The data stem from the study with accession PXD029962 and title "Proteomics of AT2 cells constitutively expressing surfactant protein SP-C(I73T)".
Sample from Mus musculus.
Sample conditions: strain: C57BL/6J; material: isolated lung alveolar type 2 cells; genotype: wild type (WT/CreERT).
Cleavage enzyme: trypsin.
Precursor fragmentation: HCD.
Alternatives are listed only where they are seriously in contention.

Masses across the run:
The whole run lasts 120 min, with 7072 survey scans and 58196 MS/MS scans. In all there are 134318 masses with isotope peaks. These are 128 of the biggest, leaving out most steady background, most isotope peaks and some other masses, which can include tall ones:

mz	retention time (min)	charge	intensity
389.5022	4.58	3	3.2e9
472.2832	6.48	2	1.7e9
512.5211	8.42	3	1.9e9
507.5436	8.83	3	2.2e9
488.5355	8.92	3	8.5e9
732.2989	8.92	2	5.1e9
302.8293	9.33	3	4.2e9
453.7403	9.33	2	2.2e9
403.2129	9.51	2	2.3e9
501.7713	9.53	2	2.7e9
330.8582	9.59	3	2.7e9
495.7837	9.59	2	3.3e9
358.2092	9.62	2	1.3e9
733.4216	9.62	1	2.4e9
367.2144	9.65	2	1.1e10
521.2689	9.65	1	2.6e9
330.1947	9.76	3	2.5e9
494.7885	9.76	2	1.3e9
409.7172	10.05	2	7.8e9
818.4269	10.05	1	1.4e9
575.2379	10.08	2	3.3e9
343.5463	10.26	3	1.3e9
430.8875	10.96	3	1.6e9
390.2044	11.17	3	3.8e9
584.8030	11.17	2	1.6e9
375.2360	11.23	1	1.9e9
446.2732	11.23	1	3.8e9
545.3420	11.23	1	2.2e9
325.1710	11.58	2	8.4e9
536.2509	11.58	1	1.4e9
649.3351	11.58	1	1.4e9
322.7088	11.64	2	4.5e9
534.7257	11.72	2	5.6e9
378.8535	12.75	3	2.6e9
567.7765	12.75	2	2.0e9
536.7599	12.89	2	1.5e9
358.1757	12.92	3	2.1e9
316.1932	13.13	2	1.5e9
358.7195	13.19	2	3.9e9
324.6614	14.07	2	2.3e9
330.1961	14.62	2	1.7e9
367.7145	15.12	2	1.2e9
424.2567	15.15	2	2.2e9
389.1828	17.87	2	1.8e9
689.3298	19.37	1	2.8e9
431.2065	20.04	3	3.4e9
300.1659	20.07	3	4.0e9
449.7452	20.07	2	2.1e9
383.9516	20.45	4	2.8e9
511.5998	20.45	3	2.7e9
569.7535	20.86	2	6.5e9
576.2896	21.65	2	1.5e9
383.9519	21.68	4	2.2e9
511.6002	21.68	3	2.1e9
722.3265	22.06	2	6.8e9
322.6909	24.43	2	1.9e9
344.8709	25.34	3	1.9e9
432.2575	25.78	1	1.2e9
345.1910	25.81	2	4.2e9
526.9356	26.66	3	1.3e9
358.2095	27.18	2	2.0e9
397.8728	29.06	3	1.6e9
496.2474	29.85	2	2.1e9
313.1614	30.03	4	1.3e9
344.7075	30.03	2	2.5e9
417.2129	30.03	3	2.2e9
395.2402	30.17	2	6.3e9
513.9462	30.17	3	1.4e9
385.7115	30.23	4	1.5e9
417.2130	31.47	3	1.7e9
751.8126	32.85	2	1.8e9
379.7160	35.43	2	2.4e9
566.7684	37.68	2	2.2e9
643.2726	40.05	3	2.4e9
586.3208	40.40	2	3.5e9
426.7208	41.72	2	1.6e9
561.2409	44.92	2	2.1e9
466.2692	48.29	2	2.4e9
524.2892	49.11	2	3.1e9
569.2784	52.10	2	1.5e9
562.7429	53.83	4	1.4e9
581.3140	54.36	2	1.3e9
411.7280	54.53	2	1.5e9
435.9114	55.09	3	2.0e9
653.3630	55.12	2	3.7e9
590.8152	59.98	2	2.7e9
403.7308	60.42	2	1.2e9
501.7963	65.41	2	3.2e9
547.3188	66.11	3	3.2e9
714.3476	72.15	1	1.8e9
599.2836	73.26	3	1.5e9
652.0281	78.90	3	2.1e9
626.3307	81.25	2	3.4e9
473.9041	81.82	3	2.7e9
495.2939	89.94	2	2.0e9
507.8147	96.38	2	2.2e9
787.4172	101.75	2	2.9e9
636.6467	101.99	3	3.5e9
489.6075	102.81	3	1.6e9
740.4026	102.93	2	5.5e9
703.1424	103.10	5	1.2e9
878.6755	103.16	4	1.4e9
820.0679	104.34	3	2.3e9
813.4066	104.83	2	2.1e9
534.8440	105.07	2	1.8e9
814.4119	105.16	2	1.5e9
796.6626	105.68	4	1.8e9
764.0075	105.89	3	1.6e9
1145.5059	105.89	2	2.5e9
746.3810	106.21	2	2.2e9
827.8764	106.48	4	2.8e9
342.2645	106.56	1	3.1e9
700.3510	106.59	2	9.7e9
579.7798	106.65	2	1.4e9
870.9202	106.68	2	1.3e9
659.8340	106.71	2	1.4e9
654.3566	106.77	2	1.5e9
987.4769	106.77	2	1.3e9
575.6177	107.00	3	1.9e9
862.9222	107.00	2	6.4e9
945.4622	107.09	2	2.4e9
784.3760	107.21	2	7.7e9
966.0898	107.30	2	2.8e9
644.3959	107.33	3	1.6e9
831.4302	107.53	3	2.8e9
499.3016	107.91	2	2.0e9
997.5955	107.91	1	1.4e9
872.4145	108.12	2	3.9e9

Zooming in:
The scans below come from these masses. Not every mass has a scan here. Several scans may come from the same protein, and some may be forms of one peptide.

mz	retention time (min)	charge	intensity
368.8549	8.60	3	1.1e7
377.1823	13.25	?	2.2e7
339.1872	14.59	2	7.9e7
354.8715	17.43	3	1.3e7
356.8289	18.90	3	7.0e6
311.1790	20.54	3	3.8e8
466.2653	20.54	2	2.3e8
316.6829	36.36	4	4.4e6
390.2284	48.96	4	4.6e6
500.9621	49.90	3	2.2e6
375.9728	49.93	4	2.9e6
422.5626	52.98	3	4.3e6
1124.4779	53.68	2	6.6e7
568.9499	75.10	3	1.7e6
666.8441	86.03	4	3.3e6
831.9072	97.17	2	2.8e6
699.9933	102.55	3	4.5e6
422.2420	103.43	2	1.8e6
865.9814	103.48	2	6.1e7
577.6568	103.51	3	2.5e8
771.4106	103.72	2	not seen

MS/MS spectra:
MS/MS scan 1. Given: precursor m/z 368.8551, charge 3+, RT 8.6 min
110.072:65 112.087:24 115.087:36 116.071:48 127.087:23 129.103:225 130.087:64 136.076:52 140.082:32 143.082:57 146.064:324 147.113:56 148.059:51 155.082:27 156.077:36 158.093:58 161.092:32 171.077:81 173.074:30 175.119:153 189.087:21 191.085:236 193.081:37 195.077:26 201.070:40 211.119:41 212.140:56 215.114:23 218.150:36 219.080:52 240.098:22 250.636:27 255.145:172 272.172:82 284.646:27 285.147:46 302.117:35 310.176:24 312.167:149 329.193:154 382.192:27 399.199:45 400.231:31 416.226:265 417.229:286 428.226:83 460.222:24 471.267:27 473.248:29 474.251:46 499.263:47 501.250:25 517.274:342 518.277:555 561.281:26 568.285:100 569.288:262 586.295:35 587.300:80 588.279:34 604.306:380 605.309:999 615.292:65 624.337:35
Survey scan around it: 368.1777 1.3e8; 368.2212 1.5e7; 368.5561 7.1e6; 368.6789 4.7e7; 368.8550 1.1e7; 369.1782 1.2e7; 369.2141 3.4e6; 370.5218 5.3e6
Labelled peaks: y1+ +K 147.113, y2+ +A 218.150, b4+ 428.226, b5+ +A 499.263, y1-H2O+ 129.103, y1-NH3+ 130.087, y4-NH3+ 460.222, y5-H2O+ 588.279, b2-NH3+ 211.119, a4+ 400.231, a5+ 471.267, immonium R-NH3 112.087
ID: ARAEAEQMAK - 0.90

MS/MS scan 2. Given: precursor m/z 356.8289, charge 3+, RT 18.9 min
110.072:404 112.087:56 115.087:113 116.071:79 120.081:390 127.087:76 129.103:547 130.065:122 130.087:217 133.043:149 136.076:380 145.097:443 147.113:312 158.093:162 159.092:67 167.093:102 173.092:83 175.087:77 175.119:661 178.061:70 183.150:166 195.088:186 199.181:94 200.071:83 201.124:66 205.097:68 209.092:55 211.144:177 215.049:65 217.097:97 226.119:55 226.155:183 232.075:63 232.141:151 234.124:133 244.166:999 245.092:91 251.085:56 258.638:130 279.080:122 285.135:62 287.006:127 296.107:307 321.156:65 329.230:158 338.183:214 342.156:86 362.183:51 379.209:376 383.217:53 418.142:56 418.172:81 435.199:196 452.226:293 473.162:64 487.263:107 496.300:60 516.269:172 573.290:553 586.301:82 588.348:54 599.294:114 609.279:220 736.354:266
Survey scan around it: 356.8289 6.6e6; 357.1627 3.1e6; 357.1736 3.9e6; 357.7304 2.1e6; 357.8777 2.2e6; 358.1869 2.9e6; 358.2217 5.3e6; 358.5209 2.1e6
Labelled peaks: y1+ +R 175.119, y2+ +G 232.141, y3+ +F 379.209, y4+ +H 516.269, y4++ 258.638, y5+ +G 573.290, y6+ +Y 736.354, b2+ +TA 173.092, y1-NH3+ 158.093, y3-NH3+ 362.183, a2+ 145.097, int GHF 342.156, immonium H 110.072, immonium R-NH3 112.087, immonium F 120.081, immonium C(cam) 133.043, immonium Y 136.076
ID: TAC(cam)YGHFGR - 0.99

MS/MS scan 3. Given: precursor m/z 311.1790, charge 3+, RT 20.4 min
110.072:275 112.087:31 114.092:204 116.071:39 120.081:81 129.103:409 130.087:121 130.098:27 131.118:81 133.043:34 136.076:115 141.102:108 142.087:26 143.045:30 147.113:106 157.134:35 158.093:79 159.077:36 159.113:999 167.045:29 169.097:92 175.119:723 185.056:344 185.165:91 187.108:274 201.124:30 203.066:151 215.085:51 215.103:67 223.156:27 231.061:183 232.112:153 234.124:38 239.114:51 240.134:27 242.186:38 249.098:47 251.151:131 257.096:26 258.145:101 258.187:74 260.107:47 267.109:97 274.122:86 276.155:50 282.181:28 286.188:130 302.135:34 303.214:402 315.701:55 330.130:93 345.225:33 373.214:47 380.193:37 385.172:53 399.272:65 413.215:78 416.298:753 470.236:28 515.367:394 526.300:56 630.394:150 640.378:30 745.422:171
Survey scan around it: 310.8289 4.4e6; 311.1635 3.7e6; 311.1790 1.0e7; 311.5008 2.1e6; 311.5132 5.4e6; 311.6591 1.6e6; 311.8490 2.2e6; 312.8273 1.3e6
Labelled peaks: y1+ +R 175.119, y2+ +K 303.214, y3+ +I 416.298, y4+ +V 515.367, y4++ 258.187, y5+ +D 630.394, y5++ 315.701, y6+ +D 745.422, y6++ 373.214, b2+ +SV 187.108, b3+ +D 302.135, y1-NH3+ 158.093, y2-NH3+ 286.188, y3-NH3+ 399.272, b2-H2O+ 169.097, a2+ 159.113, int DD-CO 203.066, int VD 215.103, int DD 231.061, int IK 242.186, int VDD 330.130, immonium R-NH3 112.087
ID: SVDDVIKR - 0.99

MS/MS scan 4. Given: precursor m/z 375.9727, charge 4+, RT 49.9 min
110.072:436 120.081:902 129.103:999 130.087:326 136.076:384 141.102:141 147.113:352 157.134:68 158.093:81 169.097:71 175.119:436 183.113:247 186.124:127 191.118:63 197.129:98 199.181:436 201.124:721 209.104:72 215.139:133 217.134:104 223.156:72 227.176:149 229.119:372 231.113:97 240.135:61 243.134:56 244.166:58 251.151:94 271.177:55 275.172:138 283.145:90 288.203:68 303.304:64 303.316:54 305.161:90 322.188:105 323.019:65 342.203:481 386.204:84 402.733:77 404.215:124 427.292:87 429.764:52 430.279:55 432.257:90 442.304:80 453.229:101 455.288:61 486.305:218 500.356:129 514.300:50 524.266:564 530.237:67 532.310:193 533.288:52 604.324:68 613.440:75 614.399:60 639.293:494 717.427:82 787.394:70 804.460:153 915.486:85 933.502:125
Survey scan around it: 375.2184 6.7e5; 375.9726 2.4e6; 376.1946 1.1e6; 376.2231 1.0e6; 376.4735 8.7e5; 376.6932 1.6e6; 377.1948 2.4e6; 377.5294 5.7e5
Labelled peaks: y1+ +K 147.113, y3+ +GA 275.172, y4+ +E 404.215, y5+ +K 532.310, y7+ +GK 717.427, y8+ +S 804.460, y8++ 402.733, y9+ +E 933.502, b2+ +IL 227.176, b3+ +D 342.203, b4+ +L 455.288, y1-H2O+ 129.103, y1-NH3+ 130.087, y2-NH3+ 201.124, y4-H2O+ 386.204, y5-H2O+ 514.300, y9-H2O+ 915.486, a2+ 199.181, a4+ 427.292
ID: ILDLIESGKKEGAK - 0.99

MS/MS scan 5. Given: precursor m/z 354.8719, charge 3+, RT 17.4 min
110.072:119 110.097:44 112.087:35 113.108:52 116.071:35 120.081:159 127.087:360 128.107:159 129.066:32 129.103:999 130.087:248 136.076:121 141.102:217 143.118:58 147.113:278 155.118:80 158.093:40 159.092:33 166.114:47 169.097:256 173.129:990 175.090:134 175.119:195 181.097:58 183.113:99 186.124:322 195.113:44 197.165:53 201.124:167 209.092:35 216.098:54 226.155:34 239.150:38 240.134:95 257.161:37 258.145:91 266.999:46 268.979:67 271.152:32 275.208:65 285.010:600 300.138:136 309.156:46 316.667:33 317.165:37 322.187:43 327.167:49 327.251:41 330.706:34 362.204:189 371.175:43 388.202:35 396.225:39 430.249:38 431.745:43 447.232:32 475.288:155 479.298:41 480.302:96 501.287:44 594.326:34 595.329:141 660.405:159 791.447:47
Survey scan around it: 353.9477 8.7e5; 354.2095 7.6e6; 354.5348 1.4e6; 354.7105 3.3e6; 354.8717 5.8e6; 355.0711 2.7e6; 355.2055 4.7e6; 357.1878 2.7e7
Labelled peaks: y1+ +K 147.113, y3+ +SQ 362.204, y4+ +I 475.288, y5+ +K(cam) 660.405, y5++ 330.706, y6+ +M 791.447, y6++ 396.225, y7++ +A 431.745, b2+ +TV 201.124, y1-H2O+ 129.103, y1-NH3+ 130.087, y2-H2O+ 257.161, y2-NH3+ 258.145, b2-H2O+ 183.113, a2+ 173.129, int AMK(cam) 388.202, int MK(cam)I 430.249, int AMK(cam)I 501.287
ID: TVAMK(cam)ISQK - 0.90

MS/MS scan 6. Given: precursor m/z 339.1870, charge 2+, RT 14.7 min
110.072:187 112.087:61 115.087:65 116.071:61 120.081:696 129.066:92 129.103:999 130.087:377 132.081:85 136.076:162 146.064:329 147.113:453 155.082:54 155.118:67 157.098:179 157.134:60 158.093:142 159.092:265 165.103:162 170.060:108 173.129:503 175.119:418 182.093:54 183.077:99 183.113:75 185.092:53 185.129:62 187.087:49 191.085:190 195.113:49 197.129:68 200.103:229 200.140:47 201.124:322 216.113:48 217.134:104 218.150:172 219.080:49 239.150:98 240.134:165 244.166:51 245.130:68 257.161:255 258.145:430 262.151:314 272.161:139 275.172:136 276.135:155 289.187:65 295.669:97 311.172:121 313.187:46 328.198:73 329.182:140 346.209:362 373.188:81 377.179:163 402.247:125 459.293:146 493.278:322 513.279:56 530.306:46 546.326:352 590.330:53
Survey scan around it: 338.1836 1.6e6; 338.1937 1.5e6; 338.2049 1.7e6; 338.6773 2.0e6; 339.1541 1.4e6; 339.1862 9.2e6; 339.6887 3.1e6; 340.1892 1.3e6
Labelled peaks: none made
ID: no peptide assigned

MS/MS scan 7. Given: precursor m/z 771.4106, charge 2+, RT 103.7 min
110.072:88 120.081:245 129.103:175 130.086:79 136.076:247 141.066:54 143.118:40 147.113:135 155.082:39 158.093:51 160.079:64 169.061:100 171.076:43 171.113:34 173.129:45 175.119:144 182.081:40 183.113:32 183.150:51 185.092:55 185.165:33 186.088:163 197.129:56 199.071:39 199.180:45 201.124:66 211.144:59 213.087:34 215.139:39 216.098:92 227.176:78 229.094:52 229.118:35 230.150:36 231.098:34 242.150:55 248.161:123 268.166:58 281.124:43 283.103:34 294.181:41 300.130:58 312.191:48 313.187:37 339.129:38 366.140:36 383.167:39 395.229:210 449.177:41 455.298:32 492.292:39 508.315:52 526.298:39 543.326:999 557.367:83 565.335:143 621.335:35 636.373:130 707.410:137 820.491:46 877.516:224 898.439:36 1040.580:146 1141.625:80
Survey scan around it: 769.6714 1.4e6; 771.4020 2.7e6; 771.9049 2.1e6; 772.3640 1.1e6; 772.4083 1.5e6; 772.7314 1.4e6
Labelled peaks: y1+ +K 147.113, y2+ +T 248.161, y3+ +F 395.229, y4+ +L 508.315, y5+ +G 565.335, y6+ +A 636.373, y7+ +A 707.410, y8+ +L 820.491, y9+ +G 877.516, y10+ +Y 1040.580, y11+ +T 1141.625, b2+ +AN 186.088, b3+ +N 300.130, y1-H2O+ 129.103, y1-NH3+ 130.086, y2-H2O+ 230.150, b2-NH3+ 169.061, b3-NH3+ 283.103, b4-H2O+ 383.167, a2+ 158.093, int GL-CO 143.118, int GL 171.113, int NT 216.098, int NN 229.094, int GLA 242.150, int GLAA 313.187, immonium F 120.081, immonium Y 136.076
ID: ANNTTYGLAAGLFTK - 0.90

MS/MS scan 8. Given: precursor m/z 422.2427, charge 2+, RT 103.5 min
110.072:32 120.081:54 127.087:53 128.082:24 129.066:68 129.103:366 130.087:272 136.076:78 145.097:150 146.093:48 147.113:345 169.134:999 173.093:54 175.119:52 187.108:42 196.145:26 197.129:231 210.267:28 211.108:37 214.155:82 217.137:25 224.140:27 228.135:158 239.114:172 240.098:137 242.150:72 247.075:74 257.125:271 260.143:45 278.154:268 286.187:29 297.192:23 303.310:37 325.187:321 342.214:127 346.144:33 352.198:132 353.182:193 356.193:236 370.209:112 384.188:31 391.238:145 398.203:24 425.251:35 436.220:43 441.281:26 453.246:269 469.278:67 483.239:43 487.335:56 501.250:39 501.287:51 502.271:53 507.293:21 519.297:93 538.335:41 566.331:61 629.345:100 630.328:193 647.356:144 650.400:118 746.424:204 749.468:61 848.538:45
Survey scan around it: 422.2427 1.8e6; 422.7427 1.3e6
Labelled peaks: y1+ +K 147.113, y2+ +M 278.154, y3+ +I 391.238, y4+ +Q 519.297, y5+ +Q 647.356, y6+ +V 746.424, b2+ +PV 197.129, b3+ +Q 325.187, b4+ +Q 453.246, b5+ +I 566.331, y1-H2O+ 129.103, y1-NH3+ 130.087, y2-H2O+ 260.143, y4-H2O+ 501.287, y4-NH3+ 502.271, y5-NH3+ 630.328, b4-NH3+ 436.220, a2+ 169.134, a3+ 297.192, a4+ 425.251, a5+ 538.335, int QI-CO 214.155, int VQ 228.135, int QI 242.150, int QQ 257.125, int VQQ 356.193, int QQI 370.209, int VQQI 469.278, int QQIM 501.250
ID: PVQQIMK - 0.99

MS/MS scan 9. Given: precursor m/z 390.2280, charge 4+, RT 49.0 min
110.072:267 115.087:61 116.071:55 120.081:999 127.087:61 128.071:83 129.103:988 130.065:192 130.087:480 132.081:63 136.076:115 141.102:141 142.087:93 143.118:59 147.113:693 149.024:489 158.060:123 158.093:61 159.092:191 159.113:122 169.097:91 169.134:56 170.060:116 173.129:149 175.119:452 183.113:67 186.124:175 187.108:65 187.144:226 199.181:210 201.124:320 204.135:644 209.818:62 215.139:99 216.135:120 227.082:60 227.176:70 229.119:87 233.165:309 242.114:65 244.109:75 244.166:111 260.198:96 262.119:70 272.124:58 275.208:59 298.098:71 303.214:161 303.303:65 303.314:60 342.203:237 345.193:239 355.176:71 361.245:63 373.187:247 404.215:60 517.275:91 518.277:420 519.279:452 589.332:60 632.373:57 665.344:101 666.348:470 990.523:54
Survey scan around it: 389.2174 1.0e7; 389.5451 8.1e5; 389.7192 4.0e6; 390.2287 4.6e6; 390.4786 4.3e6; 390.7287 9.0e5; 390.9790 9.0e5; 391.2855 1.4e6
Labelled peaks: y1+ +K 147.113, y4+ +EGA 404.215, y5+ +K(cam) 589.332, y9+ 990.523, b2+ +IL 227.176, b3+ +D 342.203, y1-H2O+ 129.103, y1-NH3+ 130.087, y2-NH3+ 201.124, a2+ 199.181
ID: ILDLIESGKK(cam)EGAK - 0.35

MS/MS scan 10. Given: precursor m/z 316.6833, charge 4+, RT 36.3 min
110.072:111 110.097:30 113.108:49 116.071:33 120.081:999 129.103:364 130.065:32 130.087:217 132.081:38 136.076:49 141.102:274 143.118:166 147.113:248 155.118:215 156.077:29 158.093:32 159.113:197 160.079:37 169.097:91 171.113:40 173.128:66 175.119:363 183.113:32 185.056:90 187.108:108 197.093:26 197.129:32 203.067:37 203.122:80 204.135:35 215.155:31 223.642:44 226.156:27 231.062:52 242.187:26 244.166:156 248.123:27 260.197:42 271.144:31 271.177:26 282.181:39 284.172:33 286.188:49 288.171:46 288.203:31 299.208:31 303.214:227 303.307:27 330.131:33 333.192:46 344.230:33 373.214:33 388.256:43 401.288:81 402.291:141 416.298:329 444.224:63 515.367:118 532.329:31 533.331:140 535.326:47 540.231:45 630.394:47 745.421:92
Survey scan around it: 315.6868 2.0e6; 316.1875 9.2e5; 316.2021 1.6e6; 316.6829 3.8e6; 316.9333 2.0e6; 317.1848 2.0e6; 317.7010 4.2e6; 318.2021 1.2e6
Labelled peaks: y1+ +R 175.119, y2+ +K 303.214, y3+ +I 416.298, y4+ +V 515.367, y5+ +D 630.394, y6+ +D 745.421, y6++ 373.214, b2+ +FK(cam) 333.192, y1-NH3+ 158.093, y2-NH3+ 286.188, int VDD 330.131, immonium F 120.081
ID: FK(cam)SVDDVIKR - 0.45; (cam)-FKSVDDVIKR - 0.30
The fragments leave the site open.

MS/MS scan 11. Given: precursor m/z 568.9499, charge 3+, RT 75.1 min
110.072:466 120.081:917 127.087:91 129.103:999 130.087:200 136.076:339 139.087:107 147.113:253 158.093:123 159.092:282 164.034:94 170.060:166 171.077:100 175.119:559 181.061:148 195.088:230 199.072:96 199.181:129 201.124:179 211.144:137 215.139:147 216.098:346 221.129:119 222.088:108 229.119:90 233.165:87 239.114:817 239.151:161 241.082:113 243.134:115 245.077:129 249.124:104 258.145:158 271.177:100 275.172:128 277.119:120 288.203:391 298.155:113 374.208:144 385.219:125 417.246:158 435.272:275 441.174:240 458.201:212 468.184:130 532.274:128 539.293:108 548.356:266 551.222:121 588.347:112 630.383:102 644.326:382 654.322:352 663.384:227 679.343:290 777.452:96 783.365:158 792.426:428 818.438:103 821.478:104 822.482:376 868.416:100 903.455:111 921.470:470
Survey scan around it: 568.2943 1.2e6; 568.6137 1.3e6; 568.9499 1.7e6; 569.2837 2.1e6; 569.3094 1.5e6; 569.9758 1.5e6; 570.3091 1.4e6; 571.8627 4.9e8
Labelled peaks: y1+ +R 175.119, y2+ +L 288.203, y3+ +F 435.272, y4+ +L 548.356, y5+ +D 663.384, y6+ +E 792.426, y7+ +E 921.470, b3+ +VRE 385.219, b5+ +PG 539.293, b6+ +D 654.322, b7+ +E 783.365, y1-NH3+ 158.093, y2-NH3+ 271.177, y7-H2O+ 903.455, b2-NH3+ 239.151, immonium F 120.081
ID: VREPGDEEEDLFLR selected as M+1 - 0.99

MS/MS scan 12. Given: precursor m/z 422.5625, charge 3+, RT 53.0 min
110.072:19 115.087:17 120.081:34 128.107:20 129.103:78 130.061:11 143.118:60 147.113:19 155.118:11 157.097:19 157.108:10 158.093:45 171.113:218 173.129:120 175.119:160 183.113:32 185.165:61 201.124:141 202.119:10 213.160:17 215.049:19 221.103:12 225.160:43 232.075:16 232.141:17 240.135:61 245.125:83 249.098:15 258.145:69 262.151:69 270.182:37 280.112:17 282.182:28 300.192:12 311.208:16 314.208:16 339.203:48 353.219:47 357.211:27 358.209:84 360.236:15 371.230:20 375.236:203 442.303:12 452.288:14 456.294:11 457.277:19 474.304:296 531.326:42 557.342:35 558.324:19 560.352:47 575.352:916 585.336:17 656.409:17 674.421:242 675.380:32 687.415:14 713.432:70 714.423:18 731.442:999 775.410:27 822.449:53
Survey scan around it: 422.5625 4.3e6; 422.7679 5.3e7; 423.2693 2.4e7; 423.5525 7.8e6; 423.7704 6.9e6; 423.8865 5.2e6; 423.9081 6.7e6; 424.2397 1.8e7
Labelled peaks: y1+ +R 175.119, y2+ +G 232.141, y3+ +K 360.236, y5+ +SL 560.352, y6+ +D 675.380, y7+ +F 822.449, b2+ +VI 213.160, y1-H2O+ 157.108, y1-NH3+ 158.093, y4-NH3+ 456.294, a2+ 185.165, immonium F 120.081
ID: VIAC(cam)FDSLKGR - 0.90

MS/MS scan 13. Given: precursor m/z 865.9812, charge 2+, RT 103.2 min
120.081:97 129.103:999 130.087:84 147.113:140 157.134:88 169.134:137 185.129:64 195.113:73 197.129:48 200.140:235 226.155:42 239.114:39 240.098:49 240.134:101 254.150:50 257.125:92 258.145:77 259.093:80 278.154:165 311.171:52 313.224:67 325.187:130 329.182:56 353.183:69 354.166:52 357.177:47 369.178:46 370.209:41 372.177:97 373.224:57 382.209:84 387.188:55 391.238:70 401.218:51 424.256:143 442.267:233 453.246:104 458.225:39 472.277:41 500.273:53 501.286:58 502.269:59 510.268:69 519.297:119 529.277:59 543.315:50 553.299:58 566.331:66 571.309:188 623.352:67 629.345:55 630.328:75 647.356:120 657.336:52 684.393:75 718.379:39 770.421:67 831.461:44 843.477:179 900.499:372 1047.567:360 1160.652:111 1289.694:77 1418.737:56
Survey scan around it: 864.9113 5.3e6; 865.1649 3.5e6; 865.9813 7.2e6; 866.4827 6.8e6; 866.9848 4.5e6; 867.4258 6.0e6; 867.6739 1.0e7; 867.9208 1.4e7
Relative to scan 8, the neutral mass is about 887.48 Da heavier. Recurring here: scan 8's y1+, y2+, y3+, y4+ and y5+.
Labelled peaks: y1+ +K 147.113, y2+ +M 278.154, y3+ +I 391.238, y4+ +Q 519.297, y5+ +Q 647.356, y7+ +PV 843.477, y8+ +G 900.499, y9+ +F 1047.567, y10+ +I 1160.652, y11+ +E 1289.694, y12+ +E 1418.737, b2+ +IA 185.129, b3+ +K 313.224, b4+ +E 442.267, b5+ +E 571.309, b6+ +I 684.393, b7+ +F 831.461, y1-H2O+ 129.103, y1-NH3+ 130.087, y4-H2O+ 501.286, y4-NH3+ 502.269, y5-NH3+ 630.328, b4-H2O+ 424.256, b5-H2O+ 553.299, a2+ 157.134, a5+ 543.315, int PV-CO 169.134, int PV 197.129, int AK 200.140, int KE-H2O 240.134, int GPV 254.150, int QQ 257.125, int KE 258.145, int EE 259.093, int AKE-H2O 311.171, int PVQ 325.187, int AKE 329.182, int EEI-H2O 354.166, int KEE-H2O 369.178, int QQI 370.209, int EEI 372.177, int GPVQ 382.209, int KEE 387.188, int FGPV 401.218, int PVQQ 453.246, int AKEE 458.225, int KEEI 500.273, int PVQQI 566.331, immonium F 120.081
ID: IAKEEIFGPVQQIMK - 0.99

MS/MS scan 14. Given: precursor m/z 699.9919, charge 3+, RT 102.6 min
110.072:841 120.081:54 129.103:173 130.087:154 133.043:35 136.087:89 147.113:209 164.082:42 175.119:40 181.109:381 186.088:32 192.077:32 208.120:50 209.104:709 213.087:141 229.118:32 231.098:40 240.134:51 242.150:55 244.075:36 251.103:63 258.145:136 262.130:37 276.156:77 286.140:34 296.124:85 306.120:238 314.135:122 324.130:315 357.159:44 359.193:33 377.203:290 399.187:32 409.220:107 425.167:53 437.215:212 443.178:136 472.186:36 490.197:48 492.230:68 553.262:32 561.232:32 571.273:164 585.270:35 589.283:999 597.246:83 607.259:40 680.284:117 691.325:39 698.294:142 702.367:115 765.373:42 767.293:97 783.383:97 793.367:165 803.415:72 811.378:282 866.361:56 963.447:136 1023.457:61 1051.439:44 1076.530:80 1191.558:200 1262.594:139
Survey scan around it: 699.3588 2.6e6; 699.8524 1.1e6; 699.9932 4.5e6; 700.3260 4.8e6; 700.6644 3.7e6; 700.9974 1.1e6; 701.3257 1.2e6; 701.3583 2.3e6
Labelled peaks: y1+ +R 175.119, y5+ 607.259, y6+ +C(cam) 767.293, y7+ +V 866.361, y9+ +GQ 1051.439, b3+ +GAL 242.150, y7-NH3++ 425.167, immonium F 120.081, immonium C(cam) 133.043
ID: GALMANFLTQGQVC(cam)C(cam)NGTR - 0.90

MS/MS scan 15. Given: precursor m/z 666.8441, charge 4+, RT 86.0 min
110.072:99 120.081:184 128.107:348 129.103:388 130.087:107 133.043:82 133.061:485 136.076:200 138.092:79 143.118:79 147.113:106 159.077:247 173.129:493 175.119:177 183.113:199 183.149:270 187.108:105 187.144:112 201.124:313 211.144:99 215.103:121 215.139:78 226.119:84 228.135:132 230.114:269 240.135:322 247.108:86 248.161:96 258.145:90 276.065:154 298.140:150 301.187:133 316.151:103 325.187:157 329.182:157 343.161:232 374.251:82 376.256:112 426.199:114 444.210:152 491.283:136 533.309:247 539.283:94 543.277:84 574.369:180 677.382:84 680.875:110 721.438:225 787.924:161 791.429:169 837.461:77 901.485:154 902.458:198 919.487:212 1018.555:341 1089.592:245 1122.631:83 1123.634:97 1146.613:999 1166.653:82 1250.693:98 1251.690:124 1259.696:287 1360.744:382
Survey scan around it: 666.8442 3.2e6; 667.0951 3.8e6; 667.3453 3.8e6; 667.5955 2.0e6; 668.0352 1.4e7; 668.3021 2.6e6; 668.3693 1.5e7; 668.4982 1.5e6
Labelled peaks: y1+ +R 175.119, y3+ +AK 374.251, y5+ +TV 574.369, y6+ +F 721.438, y10+ 1122.631, y11+ +Q 1250.693, y21++ 1146.613, b2+ +DC(cam) 276.065, int AAS 230.114, int PLN 325.187, int LNT 329.182, immonium F 120.081, immonium C(cam) 133.043, y10+ isotope 1123.634, y11+ isotope 1251.690
ID: DC(cam)PLNTEAASNKLQSSNIFTVAKR - 0.90

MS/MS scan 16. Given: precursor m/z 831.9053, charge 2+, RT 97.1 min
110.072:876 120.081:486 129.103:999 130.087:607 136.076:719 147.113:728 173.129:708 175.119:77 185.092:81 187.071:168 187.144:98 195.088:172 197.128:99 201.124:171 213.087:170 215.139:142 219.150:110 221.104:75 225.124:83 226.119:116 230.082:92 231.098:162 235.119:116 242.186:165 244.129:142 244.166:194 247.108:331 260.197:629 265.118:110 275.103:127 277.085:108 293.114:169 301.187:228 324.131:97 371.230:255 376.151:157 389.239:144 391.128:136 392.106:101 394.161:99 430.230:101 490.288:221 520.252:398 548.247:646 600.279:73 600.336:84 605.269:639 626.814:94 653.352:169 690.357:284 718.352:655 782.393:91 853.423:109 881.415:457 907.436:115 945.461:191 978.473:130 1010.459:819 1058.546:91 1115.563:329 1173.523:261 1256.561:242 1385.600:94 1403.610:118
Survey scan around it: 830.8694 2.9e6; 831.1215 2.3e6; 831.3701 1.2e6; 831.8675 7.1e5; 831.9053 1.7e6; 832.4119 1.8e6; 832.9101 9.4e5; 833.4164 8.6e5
Labelled peaks: y1+ +K 147.113, y2+ +L 260.197, y3+ +E 389.239, y4+ +T 490.288, y5+ +Y 653.352, y6+ +E 782.393, y7+ +Y 945.461, y8+ +L 1058.546, y9+ +G 1115.563, y10++ +H 626.814, b2+ +E(-h2o)L 225.124, b5+ +GEH 548.247, b6+ +G 605.269, b7+ +L 718.352, b8+ +Y 881.415, b9+ +E 1010.459, b10+ +Y 1173.523, b12+ +TE 1403.610, y1-H2O+ 129.103, y1-NH3+ 130.087, y2-H2O+ 242.186, y3-H2O+ 371.230, b11-H2O+ 1256.561, b12-H2O+ 1385.600, a2+ 197.128, a5+ 520.252, a7+ 690.357, a8+ 853.423, int GE 187.071, int HG 195.088, int TE-H2O 213.087, int TE 231.098, int YT-H2O 247.108, int YT 265.118, int YE-H2O 275.103, int YE 293.114, int GEH 324.131, int EYT-H2O 376.151, int EYT 394.161, immonium H 110.072, immonium Y 136.076
ID: E(-h2o)LGEHGLYEYTELK - 0.50; ELGE(-h2o)HGLYEYTELK - 0.35
The fragments leave the site open.

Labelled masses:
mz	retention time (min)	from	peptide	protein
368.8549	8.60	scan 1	ARAEAEQMAK	Flot1
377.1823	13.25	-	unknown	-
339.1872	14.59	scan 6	unknown	-
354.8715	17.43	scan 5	TVAMK(cam)ISQK	Aldh1a1
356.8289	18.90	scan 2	TAC(cam)YGHFGR	Mat1a
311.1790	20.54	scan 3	SVDDVIKR	Aldh1a1
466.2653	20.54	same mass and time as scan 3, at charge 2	SVDDVIKR	Aldh1a1
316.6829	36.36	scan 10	FK(cam)SVDDVIKR (only a guess)	Aldh1a1, if the peptide is right
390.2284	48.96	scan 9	ILDLIESGKK(cam)EGAK (only a guess)	Aldh1a1, if the peptide is right
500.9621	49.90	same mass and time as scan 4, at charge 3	ILDLIESGKKEGAK	Aldh1a1
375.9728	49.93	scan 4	ILDLIESGKKEGAK	Aldh1a1
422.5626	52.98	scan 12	VIAC(cam)FDSLKGR	Mbnl1 (or a close relative)
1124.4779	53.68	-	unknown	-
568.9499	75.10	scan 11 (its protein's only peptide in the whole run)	VREPGDEEEDLFLR selected as M+1	Lca5 (rests on one peptide)
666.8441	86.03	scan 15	DC(cam)PLNTEAASNKLQSSNIFTVAKR	Ap1b1
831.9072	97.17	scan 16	E(-h2o)LGEHGLYEYTELK (site uncertain)	Aldh1a1 (or a close relative)
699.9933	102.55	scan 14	GALMANFLTQGQVC(cam)C(cam)NGTR	Aldh9a1
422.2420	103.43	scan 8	PVQQIMK	Aldh1a1 (or a close relative)
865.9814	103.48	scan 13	IAKEEIFGPVQQIMK	Aldh1a1 (or a close relative)
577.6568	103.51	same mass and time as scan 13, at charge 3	IAKEEIFGPVQQIMK	Aldh1a1 (or a close relative)
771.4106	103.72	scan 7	ANNTTYGLAAGLFTK	Aldh1a1

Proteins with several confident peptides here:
- Scans 3, 4, 5, 7, 8, 13 and 16: 7 peptides of Aldehyde dehydrogenase 1A1 (Aldh1a1, P24549). These scans cover residues 354-367, 396-410, 413-435 and 477-499 of its 501 residues. 3 of the peptides could also come from a close relative. Scans 9 and 10 may belong here too.